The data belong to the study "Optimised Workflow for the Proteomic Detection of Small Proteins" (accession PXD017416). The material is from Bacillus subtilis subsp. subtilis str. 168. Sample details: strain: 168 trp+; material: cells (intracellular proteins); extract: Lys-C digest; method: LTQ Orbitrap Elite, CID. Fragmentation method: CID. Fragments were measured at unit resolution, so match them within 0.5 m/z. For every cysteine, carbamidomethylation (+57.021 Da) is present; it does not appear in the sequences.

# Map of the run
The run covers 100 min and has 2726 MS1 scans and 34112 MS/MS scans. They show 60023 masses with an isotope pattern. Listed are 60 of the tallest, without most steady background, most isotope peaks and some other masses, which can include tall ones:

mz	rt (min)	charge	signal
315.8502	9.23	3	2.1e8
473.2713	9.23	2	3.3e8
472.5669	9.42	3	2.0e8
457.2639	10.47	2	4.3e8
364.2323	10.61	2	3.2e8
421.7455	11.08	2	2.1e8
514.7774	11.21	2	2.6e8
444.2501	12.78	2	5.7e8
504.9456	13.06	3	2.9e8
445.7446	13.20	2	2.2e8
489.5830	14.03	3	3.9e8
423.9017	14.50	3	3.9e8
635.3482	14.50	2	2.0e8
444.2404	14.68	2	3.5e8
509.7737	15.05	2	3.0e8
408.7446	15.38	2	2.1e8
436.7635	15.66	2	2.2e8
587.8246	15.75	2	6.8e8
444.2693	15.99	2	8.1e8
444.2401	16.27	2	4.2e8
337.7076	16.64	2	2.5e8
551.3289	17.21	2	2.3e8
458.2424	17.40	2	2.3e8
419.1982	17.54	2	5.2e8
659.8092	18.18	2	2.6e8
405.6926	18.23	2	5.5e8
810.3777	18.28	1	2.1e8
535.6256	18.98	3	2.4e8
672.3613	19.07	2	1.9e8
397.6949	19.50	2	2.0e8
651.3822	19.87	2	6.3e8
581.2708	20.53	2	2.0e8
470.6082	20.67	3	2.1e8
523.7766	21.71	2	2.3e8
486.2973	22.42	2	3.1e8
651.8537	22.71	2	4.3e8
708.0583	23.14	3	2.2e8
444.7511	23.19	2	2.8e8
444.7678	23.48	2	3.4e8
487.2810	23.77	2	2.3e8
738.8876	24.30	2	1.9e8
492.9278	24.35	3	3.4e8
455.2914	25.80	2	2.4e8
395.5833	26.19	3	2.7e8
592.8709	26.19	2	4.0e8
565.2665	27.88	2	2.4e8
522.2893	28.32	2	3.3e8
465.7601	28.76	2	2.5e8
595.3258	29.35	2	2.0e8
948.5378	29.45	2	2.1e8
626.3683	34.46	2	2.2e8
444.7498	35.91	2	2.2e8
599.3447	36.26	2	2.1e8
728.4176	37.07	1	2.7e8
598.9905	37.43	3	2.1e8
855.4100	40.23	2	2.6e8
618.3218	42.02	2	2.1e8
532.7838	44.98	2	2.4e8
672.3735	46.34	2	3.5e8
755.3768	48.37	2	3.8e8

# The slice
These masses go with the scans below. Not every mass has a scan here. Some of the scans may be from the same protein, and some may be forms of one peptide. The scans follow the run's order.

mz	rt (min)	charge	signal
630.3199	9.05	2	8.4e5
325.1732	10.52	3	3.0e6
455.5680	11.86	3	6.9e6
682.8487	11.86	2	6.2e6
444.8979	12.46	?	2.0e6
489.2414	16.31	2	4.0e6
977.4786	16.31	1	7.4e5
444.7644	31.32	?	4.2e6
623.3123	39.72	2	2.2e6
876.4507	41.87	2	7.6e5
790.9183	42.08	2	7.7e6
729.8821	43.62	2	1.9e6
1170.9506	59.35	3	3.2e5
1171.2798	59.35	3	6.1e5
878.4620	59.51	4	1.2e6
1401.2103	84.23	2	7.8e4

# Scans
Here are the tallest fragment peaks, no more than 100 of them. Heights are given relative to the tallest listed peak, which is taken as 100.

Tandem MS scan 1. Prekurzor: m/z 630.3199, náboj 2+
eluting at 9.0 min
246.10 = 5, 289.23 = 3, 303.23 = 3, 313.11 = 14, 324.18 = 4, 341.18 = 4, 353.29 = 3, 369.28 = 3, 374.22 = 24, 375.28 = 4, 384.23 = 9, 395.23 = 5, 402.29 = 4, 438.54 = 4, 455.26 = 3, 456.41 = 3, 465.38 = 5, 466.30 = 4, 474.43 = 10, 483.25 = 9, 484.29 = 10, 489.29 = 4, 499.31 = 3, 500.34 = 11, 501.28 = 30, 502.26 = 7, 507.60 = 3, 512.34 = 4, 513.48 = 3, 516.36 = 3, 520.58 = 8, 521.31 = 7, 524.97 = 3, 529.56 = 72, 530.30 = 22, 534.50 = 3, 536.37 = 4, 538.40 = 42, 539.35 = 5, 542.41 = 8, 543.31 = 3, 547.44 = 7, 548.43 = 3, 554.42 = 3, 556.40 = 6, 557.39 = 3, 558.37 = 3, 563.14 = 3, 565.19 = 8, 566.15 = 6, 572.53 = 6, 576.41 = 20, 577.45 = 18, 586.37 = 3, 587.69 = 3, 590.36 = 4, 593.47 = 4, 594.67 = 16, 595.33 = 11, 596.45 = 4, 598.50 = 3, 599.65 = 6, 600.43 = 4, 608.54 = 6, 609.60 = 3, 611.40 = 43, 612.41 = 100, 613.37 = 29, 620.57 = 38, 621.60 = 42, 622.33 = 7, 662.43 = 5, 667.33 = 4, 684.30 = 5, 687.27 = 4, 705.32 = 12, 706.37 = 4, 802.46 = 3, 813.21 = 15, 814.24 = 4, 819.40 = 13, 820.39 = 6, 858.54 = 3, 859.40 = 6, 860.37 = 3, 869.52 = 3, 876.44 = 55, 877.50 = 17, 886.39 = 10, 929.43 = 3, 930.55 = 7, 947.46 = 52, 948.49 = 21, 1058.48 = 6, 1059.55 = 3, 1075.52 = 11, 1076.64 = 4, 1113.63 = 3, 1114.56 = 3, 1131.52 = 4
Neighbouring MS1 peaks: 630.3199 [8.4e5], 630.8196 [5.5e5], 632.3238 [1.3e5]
Plausible peptides: {"ALQAGNESDARK": 0.99}
Fragment annotation: 876.44 is y8 | 947.46 is y9 | 538.40 is y10 2+ | 621.60 is precursor-H2O 2+ | 374.22 is y3 | 948.49 is y9 isotope | 576.41 is y5 | 877.50 is y8 isotope | 594.67 is y11 2+ | 313.11 is b3 | 819.40 is y7 | 705.32 is y6 | 1075.52 is y10 | 474.43 is y9 2+ | 886.39 is b9 | 384.23 is b4 | 820.39 is y7 isotope | 859.40 is y8-NH3 | 1058.48 is y10-NH3 | 684.30 is b7 | 706.37 is y6 isotope | 1076.64 is y10 isotope | 667.33 is b7-NH3 | 375.28 is y3 isotope | 489.29 is y4 | 1059.55 is y10-NH3 isotope | 303.23 is y2 | 1113.63 is b11 | 860.37 is y8-NH3 isotope

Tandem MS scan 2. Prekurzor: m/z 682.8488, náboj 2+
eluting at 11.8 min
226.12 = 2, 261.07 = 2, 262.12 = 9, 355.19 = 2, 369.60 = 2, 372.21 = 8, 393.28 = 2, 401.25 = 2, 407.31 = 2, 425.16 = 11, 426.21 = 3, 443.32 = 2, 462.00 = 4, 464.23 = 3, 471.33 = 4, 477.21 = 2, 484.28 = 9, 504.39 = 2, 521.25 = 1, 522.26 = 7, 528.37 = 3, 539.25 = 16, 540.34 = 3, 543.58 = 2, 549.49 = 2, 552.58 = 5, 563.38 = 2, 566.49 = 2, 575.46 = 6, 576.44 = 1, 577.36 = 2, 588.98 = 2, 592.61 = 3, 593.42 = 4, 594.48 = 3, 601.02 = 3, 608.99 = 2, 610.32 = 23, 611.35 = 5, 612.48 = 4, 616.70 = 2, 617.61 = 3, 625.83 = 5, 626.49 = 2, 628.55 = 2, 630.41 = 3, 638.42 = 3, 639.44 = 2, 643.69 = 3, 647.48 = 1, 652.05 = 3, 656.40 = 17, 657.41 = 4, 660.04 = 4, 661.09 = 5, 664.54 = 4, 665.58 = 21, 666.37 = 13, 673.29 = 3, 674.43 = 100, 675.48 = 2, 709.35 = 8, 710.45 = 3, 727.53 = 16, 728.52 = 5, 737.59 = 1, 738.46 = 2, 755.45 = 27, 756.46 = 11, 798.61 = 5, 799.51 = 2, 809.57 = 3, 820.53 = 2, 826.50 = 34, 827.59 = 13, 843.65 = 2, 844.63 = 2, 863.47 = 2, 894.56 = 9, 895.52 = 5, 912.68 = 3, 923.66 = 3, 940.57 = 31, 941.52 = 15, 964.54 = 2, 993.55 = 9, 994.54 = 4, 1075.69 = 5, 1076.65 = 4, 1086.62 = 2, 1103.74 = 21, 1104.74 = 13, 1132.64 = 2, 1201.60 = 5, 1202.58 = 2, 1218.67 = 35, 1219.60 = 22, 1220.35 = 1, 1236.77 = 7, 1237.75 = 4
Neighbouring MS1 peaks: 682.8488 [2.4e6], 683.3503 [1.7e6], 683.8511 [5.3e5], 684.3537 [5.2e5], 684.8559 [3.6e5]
Plausible peptides: {"NTRVGQVANYDK": 0.99}
Fragment annotation: 1218.67 is b11 | 826.50 is b8 | 940.57 is b9 | 755.45 is b7 | 610.32 is y5 | 1219.60 is b11 isotope | 1103.74 is b10 | 656.40 is b6 | 539.25 is y4 | 941.52 is b9 isotope | 827.59 is b8 isotope | 1104.74 is b10 isotope | 425.16 is y3 | 756.46 is b7 isotope | 262.12 is y2 | 894.56 is y8 | 993.55 is y9 | 372.21 is b3 | 709.35 is y6 | 522.26 is y4-NH3 | 611.35 is y5 isotope | 625.83 is y11 2+ | 1201.60 is b11-NH3 | 895.52 is y8 isotope | 994.54 is y9 isotope | 657.41 is b6 isotope | 471.33 is b4 | 426.21 is y3 isotope | 528.37 is b5 | 540.34 is y4 isotope | 710.45 is y6 isotope | 638.42 is b6-H2O | 1202.58 is b11-NH3 isotope | 738.46 is b7-NH3 | 1132.64 is y10-NH3 | 1086.62 is b10-NH3

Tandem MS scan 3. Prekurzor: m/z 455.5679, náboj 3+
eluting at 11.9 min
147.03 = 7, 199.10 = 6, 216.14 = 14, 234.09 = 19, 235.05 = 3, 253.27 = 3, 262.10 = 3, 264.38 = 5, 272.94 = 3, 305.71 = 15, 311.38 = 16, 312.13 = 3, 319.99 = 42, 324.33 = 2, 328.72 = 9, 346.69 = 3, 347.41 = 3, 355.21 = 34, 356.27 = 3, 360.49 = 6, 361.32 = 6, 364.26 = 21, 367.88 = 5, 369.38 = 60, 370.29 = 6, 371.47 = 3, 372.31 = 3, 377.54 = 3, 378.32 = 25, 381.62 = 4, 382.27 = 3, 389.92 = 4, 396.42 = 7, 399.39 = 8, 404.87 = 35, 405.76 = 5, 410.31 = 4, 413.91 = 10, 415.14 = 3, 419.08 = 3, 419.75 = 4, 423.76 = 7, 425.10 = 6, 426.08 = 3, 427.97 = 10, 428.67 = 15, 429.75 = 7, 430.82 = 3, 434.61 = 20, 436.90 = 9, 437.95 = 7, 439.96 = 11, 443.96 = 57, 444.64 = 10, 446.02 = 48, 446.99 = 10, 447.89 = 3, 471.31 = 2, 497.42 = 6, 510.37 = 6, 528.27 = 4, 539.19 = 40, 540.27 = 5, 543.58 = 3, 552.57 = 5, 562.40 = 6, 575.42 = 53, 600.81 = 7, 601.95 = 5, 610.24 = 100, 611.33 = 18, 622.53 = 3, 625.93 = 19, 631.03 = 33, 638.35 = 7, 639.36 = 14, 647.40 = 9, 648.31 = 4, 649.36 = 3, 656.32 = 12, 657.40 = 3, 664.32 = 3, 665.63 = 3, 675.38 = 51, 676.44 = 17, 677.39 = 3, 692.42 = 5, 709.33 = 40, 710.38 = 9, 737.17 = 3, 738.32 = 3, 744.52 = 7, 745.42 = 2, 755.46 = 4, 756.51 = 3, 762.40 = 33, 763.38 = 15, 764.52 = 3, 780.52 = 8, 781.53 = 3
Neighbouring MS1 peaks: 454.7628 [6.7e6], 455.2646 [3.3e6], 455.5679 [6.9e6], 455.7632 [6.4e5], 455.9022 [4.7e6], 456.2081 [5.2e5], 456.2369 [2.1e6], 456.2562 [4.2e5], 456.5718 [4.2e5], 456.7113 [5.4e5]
The same neutral mass as scan 2, at another charge and at about the same time. Shared peaks include that scan's b6, b7, y2, y3, y4, y5, y6 and y11 2+.
Plausible peptides: {"NTRVGQVANYDK": 0.99}
Fragment annotation: 610.24 is y5 | 369.38 is b7-H2O 2+ | 575.42 is y10 2+ | 709.33 is y6 | 539.19 is y4 | 404.87 is b8-H2O 2+ | 355.21 is y6 2+ | 378.32 is b7 2+ | 625.93 is y11 2+ | 611.33 is y5 isotope | 305.71 is y5 2+ | 216.14 is b2 | 656.32 is b6 | 413.91 is b8 2+ | 328.72 is b6 2+ | 710.38 is y6 isotope | 147.03 is y1 | 425.10 is y3 | 540.27 is y4 isotope | 755.46 is b7 | 528.27 is b5 | 657.40 is b6 isotope | 262.10 is y2 | 756.51 is b7 isotope | 471.31 is b4

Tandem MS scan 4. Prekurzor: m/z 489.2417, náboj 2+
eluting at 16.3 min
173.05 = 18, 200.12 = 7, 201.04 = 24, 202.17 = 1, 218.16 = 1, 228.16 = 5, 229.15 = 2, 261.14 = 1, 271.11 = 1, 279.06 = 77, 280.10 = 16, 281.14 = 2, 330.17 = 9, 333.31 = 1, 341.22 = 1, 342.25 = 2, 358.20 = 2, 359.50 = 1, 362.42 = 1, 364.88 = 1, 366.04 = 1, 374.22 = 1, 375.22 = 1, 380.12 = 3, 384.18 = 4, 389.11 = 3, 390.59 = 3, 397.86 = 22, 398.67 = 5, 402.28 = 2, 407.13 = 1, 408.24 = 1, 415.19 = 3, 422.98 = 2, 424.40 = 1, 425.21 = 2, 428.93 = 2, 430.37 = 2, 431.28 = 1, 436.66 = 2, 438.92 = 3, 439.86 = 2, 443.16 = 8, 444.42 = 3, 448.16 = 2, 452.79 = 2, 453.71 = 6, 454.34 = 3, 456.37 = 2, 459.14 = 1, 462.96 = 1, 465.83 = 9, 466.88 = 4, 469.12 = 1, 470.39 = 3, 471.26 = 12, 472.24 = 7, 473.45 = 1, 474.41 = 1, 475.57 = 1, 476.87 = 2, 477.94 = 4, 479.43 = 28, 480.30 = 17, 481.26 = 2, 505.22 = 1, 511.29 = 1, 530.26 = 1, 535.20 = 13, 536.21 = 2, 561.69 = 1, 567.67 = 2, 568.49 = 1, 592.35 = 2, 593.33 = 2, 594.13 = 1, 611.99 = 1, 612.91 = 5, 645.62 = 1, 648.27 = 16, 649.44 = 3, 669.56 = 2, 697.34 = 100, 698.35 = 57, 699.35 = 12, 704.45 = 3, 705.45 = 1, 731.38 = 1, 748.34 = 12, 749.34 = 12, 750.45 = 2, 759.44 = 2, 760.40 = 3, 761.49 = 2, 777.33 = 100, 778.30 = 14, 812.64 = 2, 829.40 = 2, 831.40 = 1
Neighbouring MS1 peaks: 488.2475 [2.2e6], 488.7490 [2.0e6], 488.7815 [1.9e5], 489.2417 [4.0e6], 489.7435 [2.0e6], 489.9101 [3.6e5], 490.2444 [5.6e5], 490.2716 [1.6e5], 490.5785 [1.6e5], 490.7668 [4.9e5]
Plausible peptides: {"TVEISDDAK": 0.99}
Fragment annotation: 777.33 is y7 | 201.04 is b2 | 173.05 is a2 | 648.27 is y6 | 778.30 is y7 isotope | 535.20 is y5 | 330.17 is b3 | 443.16 is b4 | 200.12 is y2-H2O | 389.11 is y7 2+ | 415.19 is a4 | 649.44 is y6 isotope | 448.16 is y4 | 425.21 is b4-H2O | 536.21 is y5 isotope

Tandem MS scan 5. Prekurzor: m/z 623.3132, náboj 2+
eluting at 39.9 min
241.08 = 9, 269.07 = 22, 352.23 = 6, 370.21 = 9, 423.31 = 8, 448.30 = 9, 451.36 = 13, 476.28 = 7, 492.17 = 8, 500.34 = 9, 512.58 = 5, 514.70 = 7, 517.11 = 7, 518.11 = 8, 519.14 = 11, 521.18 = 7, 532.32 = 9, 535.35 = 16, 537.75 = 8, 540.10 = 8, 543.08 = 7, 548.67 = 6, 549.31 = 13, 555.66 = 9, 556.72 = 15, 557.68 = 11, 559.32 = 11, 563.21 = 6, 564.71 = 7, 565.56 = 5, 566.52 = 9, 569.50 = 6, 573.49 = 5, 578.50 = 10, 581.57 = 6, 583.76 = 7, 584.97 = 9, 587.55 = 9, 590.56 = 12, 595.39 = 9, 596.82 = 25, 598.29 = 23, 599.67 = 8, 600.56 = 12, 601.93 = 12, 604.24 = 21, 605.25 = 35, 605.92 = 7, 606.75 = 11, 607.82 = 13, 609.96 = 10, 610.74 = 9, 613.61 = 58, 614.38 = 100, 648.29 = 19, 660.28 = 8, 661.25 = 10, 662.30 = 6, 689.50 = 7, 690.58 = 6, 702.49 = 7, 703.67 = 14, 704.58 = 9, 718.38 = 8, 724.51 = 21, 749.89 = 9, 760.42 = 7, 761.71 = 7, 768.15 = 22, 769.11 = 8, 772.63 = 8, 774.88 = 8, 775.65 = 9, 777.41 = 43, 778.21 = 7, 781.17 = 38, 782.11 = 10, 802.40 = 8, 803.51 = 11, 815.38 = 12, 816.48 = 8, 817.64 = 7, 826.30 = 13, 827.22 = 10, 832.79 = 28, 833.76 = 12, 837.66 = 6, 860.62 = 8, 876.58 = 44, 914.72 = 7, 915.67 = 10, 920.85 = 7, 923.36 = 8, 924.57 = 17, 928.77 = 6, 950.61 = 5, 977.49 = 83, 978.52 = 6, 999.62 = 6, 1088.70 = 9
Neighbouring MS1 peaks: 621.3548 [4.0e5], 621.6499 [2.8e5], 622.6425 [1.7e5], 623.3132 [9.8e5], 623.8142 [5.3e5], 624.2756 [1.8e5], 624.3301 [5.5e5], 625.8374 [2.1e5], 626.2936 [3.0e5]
Compared with scan 4, the neutral mass is about 268.14 Da heavier. Recurring here: scan 4's y4, y5, y6 and y7. Shifted by that mass: that scan's b3 to 598.29 (b5 here).
Plausible peptides: {"(+26)-IETVEISDDAK": 0.70}
Fragment annotation: 614.38 is precursor-H2O 2+ | 977.49 is y9 | 876.58 is y8 | 777.41 is y7 | 598.29 is b5 | 269.07 is b2 | 648.29 is y6 | 535.35 is y5 | 451.36 is b4-H2O | 448.30 is y4 | 241.08 is a2 | 370.21 is b3 | 778.21 is y7 isotope | 760.42 is y7-NH3 | 978.52 is y9 isotope | 352.23 is b3-H2O

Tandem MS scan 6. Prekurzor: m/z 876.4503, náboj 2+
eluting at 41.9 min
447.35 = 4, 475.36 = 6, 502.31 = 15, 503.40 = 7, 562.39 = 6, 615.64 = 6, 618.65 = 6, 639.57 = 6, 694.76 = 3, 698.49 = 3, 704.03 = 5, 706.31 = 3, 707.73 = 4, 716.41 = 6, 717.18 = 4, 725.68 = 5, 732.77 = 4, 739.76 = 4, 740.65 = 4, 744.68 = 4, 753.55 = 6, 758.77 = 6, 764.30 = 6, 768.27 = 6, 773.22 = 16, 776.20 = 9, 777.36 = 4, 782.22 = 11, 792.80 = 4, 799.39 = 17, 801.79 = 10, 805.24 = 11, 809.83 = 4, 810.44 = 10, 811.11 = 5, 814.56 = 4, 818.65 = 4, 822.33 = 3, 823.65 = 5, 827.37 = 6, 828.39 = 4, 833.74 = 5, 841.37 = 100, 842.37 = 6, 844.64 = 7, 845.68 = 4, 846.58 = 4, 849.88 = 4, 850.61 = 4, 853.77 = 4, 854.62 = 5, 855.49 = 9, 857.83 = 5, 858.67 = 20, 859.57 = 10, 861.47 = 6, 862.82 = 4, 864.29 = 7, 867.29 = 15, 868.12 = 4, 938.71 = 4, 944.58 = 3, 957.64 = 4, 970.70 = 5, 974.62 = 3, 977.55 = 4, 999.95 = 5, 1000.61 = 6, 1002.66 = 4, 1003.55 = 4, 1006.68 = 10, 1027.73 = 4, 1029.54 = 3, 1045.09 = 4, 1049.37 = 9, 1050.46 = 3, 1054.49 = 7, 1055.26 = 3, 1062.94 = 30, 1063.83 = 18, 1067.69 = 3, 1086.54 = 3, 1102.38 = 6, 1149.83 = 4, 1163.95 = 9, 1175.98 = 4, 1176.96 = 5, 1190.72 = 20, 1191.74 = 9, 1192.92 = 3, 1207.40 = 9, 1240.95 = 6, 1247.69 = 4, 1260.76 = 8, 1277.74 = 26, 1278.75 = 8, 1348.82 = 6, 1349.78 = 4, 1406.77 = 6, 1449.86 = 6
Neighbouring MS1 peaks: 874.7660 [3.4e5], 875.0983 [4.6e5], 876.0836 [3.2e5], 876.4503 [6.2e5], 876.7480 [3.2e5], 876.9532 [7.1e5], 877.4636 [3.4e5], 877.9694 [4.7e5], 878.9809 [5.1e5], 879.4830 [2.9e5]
Plausible peptides: {"FVVEPLERGYGTTLGN": 0.99}
Fragment annotation: 1277.74 is y12 | 1190.72 is b10 | 867.29 is precursor-H2O 2+ | 782.22 is y8 or b14 2+ | 810.44 is b15 2+ | 1191.74 is b10 isotope | 1278.75 is y12 isotope | 562.39 is y6 | 1348.82 is b12 | 1449.86 is b13 | 1406.77 is y13 | 475.36 is b4 | 970.70 is b8 | 1349.78 is b12 isotope | 814.56 is b7 | 1247.69 is b11 | 447.35 is a4 | 1027.73 is b9 | 1067.69 is y10

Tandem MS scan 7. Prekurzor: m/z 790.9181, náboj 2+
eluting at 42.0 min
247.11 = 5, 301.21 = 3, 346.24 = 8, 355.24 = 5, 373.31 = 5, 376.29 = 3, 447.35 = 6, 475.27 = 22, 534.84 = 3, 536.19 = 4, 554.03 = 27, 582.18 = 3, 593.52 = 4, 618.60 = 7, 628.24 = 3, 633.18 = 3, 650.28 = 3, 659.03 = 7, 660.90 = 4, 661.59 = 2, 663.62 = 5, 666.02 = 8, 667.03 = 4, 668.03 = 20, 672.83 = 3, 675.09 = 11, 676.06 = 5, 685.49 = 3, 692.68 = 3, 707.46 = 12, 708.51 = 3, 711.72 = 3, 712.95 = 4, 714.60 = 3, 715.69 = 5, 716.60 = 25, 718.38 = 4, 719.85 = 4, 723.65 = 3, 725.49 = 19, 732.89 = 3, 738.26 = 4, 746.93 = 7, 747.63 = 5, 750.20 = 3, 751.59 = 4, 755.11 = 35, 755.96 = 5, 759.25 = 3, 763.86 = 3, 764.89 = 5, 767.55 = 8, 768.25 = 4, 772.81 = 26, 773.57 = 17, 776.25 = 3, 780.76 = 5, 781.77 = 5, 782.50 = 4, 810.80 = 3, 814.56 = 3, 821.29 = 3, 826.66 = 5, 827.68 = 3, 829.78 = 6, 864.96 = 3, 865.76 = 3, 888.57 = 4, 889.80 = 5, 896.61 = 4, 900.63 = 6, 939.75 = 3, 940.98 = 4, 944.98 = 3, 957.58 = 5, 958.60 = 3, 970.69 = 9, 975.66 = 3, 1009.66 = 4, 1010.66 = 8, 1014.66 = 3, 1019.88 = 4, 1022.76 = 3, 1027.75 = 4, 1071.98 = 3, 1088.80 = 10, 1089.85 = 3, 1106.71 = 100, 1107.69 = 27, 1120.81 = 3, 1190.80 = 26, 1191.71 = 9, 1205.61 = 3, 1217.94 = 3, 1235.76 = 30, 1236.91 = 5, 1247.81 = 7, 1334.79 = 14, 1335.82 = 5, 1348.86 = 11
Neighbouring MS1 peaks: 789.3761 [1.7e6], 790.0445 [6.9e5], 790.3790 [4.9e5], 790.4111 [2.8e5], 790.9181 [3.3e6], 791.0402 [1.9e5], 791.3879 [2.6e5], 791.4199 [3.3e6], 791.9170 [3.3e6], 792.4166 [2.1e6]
Compared with scan 6, the neutral mass is about 171.06 Da lighter. Recurring here: that scan's b4, b7, b8, b9, b10, b11 and b12. Moved by the same mass: that scan's y10 to 896.61 (y8 here), y12 to 1106.71 (y10 here), y13 to 1235.76 (y11 here).
Plausible peptides: {"FVVEPLERGYGTTL": 0.99}
Fragment annotation: 1106.71 is y10 | 1235.76 is y11 | 1107.69 is y10 isotope | 554.03 is y10 2+ | 1190.80 is b10 | 716.60 is b13-H2O 2+ | 475.27 is b4 | 668.03 is y12 2+ | 725.49 is b13 2+ | 1334.79 is y12 | 1348.86 is b12 | 675.09 is b12 2+ | 1191.71 is b10 isotope | 970.69 is b8 | 767.55 is y7 | 1010.66 is b9-NH3 | 346.24 is b3 | 1247.81 is b11 | 447.35 is a4 | 1236.91 is y11 isotope | 1335.82 is y12 isotope | 373.31 is y4-H2O | 896.61 is y8 | 1027.75 is b9 | 814.56 is b7 | 685.49 is b6

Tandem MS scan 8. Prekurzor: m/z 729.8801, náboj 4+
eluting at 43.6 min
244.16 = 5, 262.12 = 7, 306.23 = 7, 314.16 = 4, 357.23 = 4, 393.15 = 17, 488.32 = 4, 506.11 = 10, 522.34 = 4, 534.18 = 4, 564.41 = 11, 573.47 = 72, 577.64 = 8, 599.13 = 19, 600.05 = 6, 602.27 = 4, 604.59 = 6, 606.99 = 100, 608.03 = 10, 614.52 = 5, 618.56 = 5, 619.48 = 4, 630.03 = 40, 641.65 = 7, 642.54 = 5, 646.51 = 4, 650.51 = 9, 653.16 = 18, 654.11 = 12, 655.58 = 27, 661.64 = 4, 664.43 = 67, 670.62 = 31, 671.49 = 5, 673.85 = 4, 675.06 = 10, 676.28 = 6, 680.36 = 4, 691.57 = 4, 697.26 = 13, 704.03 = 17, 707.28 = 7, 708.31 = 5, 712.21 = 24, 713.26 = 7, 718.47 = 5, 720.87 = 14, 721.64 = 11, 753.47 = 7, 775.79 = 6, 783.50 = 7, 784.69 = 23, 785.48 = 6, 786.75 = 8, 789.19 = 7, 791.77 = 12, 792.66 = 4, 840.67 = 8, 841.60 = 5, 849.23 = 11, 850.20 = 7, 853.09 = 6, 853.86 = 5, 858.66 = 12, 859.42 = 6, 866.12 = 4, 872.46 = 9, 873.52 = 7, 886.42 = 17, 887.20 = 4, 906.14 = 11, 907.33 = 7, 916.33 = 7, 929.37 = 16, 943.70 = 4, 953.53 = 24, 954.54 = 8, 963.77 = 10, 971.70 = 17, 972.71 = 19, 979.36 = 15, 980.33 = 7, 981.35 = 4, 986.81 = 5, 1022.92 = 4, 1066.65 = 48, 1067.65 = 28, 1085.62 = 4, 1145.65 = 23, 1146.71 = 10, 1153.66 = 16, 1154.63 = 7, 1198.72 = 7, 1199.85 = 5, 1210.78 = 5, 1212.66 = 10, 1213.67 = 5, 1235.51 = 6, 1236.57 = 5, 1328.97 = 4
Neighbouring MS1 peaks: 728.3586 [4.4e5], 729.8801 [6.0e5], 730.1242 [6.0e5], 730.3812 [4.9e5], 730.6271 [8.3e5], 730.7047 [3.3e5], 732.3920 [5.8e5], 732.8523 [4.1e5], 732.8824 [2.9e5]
Plausible peptides: unknown

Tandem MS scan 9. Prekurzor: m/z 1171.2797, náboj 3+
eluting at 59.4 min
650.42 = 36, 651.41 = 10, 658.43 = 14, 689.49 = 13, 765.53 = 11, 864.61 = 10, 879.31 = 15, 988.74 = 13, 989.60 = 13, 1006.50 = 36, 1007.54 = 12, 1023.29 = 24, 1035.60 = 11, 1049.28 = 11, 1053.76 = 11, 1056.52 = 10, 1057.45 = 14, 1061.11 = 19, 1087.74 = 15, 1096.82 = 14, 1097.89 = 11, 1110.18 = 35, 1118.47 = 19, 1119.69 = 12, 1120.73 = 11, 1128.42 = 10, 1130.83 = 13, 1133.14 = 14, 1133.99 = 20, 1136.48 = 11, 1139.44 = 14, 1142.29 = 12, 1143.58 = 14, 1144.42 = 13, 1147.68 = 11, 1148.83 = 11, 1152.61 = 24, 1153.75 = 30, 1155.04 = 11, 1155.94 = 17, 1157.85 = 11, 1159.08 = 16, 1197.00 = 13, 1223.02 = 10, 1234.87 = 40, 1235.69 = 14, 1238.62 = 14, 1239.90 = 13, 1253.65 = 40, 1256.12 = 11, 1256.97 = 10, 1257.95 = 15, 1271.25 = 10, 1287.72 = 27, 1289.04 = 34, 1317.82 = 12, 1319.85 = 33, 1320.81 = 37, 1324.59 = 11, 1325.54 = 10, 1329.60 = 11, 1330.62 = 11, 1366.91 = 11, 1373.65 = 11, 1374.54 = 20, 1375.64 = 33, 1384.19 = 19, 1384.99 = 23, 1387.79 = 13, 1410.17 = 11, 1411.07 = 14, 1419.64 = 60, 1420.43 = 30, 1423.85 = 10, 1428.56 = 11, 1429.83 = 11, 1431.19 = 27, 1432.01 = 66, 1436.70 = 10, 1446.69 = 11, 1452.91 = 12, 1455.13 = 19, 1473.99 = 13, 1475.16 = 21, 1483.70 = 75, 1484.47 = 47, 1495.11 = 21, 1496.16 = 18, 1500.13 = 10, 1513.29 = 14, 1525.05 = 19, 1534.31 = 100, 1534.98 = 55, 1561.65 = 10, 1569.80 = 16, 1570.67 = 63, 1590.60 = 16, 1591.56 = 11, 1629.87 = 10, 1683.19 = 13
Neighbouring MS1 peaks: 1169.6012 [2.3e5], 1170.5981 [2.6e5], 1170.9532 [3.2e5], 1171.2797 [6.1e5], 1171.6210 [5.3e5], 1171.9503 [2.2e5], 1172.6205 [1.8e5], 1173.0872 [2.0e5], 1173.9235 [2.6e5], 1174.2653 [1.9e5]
Plausible peptides: {"IAFITGAAQ(deam)GIGEAVARTLASQGAHIAAVDYNPEK": 0.70, "IAFITGAAQGIGEAVARTLASQ(deam)GAHIAAVDYNPEK": 0.15}
Localization is not certain.
Fragment annotation (top candidate): 1534.31 is y31 2+ | 1483.70 is y30 2+ | 1432.01 is b30 2+ | 1570.67 is b32 2+ | 1419.64 is y28 2+ | 1234.87 is y24 2+ | 1253.65 is b26 2+ | 650.42 is y5 | 1006.50 is y9 | 1110.18 is y33 3+ | 1289.04 is b27 2+ | 1319.85 is y26 2+ | 1374.54 is b29 2+ | 1384.19 is y27 2+ | 1513.29 is b31 2+ | 1007.54 is y9 isotope | 765.53 is y6 | 651.41 is y5 isotope | 864.61 is y7

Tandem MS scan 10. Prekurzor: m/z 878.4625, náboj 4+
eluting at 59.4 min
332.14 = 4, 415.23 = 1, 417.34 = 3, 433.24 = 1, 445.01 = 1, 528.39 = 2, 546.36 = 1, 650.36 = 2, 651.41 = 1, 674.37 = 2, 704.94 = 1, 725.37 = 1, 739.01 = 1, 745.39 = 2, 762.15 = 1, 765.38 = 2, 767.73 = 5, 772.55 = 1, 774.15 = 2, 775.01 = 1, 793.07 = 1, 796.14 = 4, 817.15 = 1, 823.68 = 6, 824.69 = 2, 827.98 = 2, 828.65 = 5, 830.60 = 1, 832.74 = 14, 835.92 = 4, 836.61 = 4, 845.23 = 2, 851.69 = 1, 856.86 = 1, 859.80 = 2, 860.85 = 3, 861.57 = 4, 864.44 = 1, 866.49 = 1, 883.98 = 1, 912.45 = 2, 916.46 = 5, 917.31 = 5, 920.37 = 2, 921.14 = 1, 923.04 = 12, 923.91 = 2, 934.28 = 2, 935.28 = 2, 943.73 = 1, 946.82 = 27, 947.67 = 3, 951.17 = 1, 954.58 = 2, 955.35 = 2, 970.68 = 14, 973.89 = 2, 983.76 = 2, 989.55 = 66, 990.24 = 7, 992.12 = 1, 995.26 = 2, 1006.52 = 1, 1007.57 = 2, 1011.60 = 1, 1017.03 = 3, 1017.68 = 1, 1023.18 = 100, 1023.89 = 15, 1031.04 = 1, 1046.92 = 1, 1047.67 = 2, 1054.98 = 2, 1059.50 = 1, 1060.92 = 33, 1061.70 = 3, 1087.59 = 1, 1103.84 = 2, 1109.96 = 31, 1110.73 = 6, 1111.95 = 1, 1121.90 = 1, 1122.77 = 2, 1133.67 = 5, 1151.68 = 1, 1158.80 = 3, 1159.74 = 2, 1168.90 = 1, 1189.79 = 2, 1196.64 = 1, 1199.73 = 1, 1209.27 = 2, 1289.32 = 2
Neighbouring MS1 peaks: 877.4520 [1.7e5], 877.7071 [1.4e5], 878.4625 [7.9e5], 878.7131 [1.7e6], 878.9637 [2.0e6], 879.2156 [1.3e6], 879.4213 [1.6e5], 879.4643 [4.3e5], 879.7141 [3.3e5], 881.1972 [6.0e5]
Plausible peptides: {"IAFITGAAQGIGEAVARTLASQGAHIAAVDYNPEK": 0.99}
Fragment annotation: 1023.18 is y31 3+ | 989.55 is y30 3+ or y9-NH3 | 1060.92 is y32 3+ | 1109.96 is y33 3+ | 946.82 is y28 3+ | 923.04 is y27 3+ | 332.14 is b3 | 745.39 is b8 | 650.36 is y5 | 935.28 is y8 | 765.38 is y6 | 651.41 is y5 isotope

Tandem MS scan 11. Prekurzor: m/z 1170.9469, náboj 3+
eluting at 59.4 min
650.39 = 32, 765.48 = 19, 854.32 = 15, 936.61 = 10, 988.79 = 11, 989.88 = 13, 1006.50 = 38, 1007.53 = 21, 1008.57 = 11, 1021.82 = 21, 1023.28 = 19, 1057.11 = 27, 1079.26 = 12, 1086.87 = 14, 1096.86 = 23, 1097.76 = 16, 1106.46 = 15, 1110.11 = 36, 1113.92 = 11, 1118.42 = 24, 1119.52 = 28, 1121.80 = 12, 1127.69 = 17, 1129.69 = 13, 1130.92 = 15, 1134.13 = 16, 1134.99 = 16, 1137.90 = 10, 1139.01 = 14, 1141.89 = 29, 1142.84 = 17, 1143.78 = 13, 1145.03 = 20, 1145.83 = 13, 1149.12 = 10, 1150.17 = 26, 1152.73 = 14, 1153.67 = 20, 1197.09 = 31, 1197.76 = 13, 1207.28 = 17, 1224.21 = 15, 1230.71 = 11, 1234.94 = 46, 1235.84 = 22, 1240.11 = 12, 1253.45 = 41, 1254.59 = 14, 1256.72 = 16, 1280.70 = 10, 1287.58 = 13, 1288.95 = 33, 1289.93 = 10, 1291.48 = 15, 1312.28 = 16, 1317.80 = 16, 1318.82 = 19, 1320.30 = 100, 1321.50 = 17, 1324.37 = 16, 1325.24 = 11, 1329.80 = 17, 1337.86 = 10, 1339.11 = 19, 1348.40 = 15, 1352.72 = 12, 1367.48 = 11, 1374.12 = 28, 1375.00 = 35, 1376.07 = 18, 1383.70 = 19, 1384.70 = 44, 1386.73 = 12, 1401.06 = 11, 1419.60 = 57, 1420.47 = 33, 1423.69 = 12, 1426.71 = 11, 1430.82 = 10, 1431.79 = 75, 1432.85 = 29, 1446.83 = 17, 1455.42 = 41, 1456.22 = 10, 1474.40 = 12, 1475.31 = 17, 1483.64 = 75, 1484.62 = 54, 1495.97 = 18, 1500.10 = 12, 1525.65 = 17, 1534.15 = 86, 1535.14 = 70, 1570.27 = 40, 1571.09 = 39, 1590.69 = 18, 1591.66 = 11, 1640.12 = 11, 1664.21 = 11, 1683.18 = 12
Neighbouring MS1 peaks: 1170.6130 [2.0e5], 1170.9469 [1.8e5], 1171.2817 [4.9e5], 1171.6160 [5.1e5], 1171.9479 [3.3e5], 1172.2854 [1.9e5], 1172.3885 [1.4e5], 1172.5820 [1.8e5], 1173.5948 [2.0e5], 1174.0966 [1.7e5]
Plausible peptides: {"IAFITGAAQGIGEAVARTLASQGAHIAAVDYNPEK": 0.99}
Fragment annotation: 1534.15 is y31 2+ | 1483.64 is y30 2+ | 1419.60 is y28 2+ | 1234.94 is y24 2+ | 1384.70 is y13 | 1253.45 is b26 2+ | 1570.27 is b32 2+ | 1006.50 is y9 | 1288.95 is b27 2+ | 650.39 is y5 | 1141.89 is y22 2+ | 1119.52 is y10 | 1007.53 is y9 isotope | 1383.70 is y27 2+ | 765.48 is y6 | 1590.69 is y32 2+ | 1256.72 is y11 | 1324.37 is b28 2+ | 1291.48 is y25 2+ | 1683.18 is b34 2+ | 1664.21 is y33 2+

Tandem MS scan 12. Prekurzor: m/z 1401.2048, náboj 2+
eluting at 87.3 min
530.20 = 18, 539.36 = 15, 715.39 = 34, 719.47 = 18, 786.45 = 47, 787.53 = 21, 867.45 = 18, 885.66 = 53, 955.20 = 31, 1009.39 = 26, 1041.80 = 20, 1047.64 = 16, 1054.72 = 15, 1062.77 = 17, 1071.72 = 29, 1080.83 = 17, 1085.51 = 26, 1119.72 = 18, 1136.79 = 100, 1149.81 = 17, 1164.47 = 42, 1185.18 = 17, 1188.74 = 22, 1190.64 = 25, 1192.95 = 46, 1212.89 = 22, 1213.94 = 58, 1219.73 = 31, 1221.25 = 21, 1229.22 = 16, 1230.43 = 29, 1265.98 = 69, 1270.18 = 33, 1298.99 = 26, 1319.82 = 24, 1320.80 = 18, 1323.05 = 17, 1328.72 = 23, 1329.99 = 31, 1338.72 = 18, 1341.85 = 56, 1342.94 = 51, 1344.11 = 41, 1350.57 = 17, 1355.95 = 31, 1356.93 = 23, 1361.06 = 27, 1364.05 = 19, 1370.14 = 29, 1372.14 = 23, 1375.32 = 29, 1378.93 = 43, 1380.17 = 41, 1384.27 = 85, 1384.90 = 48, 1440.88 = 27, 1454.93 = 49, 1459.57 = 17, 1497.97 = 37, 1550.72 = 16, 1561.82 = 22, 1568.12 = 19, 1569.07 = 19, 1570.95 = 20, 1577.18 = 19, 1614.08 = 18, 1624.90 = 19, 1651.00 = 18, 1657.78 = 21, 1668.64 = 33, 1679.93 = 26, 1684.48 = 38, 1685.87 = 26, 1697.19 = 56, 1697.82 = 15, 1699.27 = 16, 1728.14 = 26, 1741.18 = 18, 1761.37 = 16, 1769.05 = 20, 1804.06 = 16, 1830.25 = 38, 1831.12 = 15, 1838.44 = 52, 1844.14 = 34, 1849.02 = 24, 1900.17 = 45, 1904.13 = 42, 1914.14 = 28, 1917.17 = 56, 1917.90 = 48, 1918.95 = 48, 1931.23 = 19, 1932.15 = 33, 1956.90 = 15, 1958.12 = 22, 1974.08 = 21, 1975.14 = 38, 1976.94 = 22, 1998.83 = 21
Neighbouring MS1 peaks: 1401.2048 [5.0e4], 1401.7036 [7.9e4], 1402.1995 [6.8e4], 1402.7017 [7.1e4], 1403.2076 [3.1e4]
Plausible peptides: not identified

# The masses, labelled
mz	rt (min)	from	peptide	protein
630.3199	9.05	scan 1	ALQAGNESDARK	ydjF
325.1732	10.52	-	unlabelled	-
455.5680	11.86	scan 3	NTRVGQVANYDK	rpoA
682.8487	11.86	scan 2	NTRVGQVANYDK	rpoA
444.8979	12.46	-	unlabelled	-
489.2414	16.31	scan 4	TVEISDDAK	rpoA
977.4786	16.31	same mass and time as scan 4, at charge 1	TVEISDDAK	rpoA
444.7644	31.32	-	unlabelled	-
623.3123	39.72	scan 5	(+26)-IETVEISDDAK (uncertain)	rpoA, if the peptide is right
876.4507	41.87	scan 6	FVVEPLERGYGTTLGN	rpoA
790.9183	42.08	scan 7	FVVEPLERGYGTTL	rpoA
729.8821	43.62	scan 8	unlabelled	-
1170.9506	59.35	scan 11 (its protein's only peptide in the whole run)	IAFITGAAQGIGEAVARTLASQGAHIAAVDYNPEK	dhbA (rests on one peptide)
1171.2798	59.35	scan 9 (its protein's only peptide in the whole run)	IAFITGAAQ(deam)GIGEAVARTLASQGAHIAAVDYNPEK (site uncertain)	dhbA (rests on one peptide)
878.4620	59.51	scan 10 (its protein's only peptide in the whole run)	IAFITGAAQGIGEAVARTLASQGAHIAAVDYNPEK	dhbA (rests on one peptide)
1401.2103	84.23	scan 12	unlabelled	-

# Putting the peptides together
- Scans 2, 3, 4, 6 and 7: 4 peptides of DNA-directed RNA polymerase subunit alpha (rpoA, P20429). These scans cover residues 11-19, 23-38 and 182-193 of its 314 residues. Scan 5 may belong here too.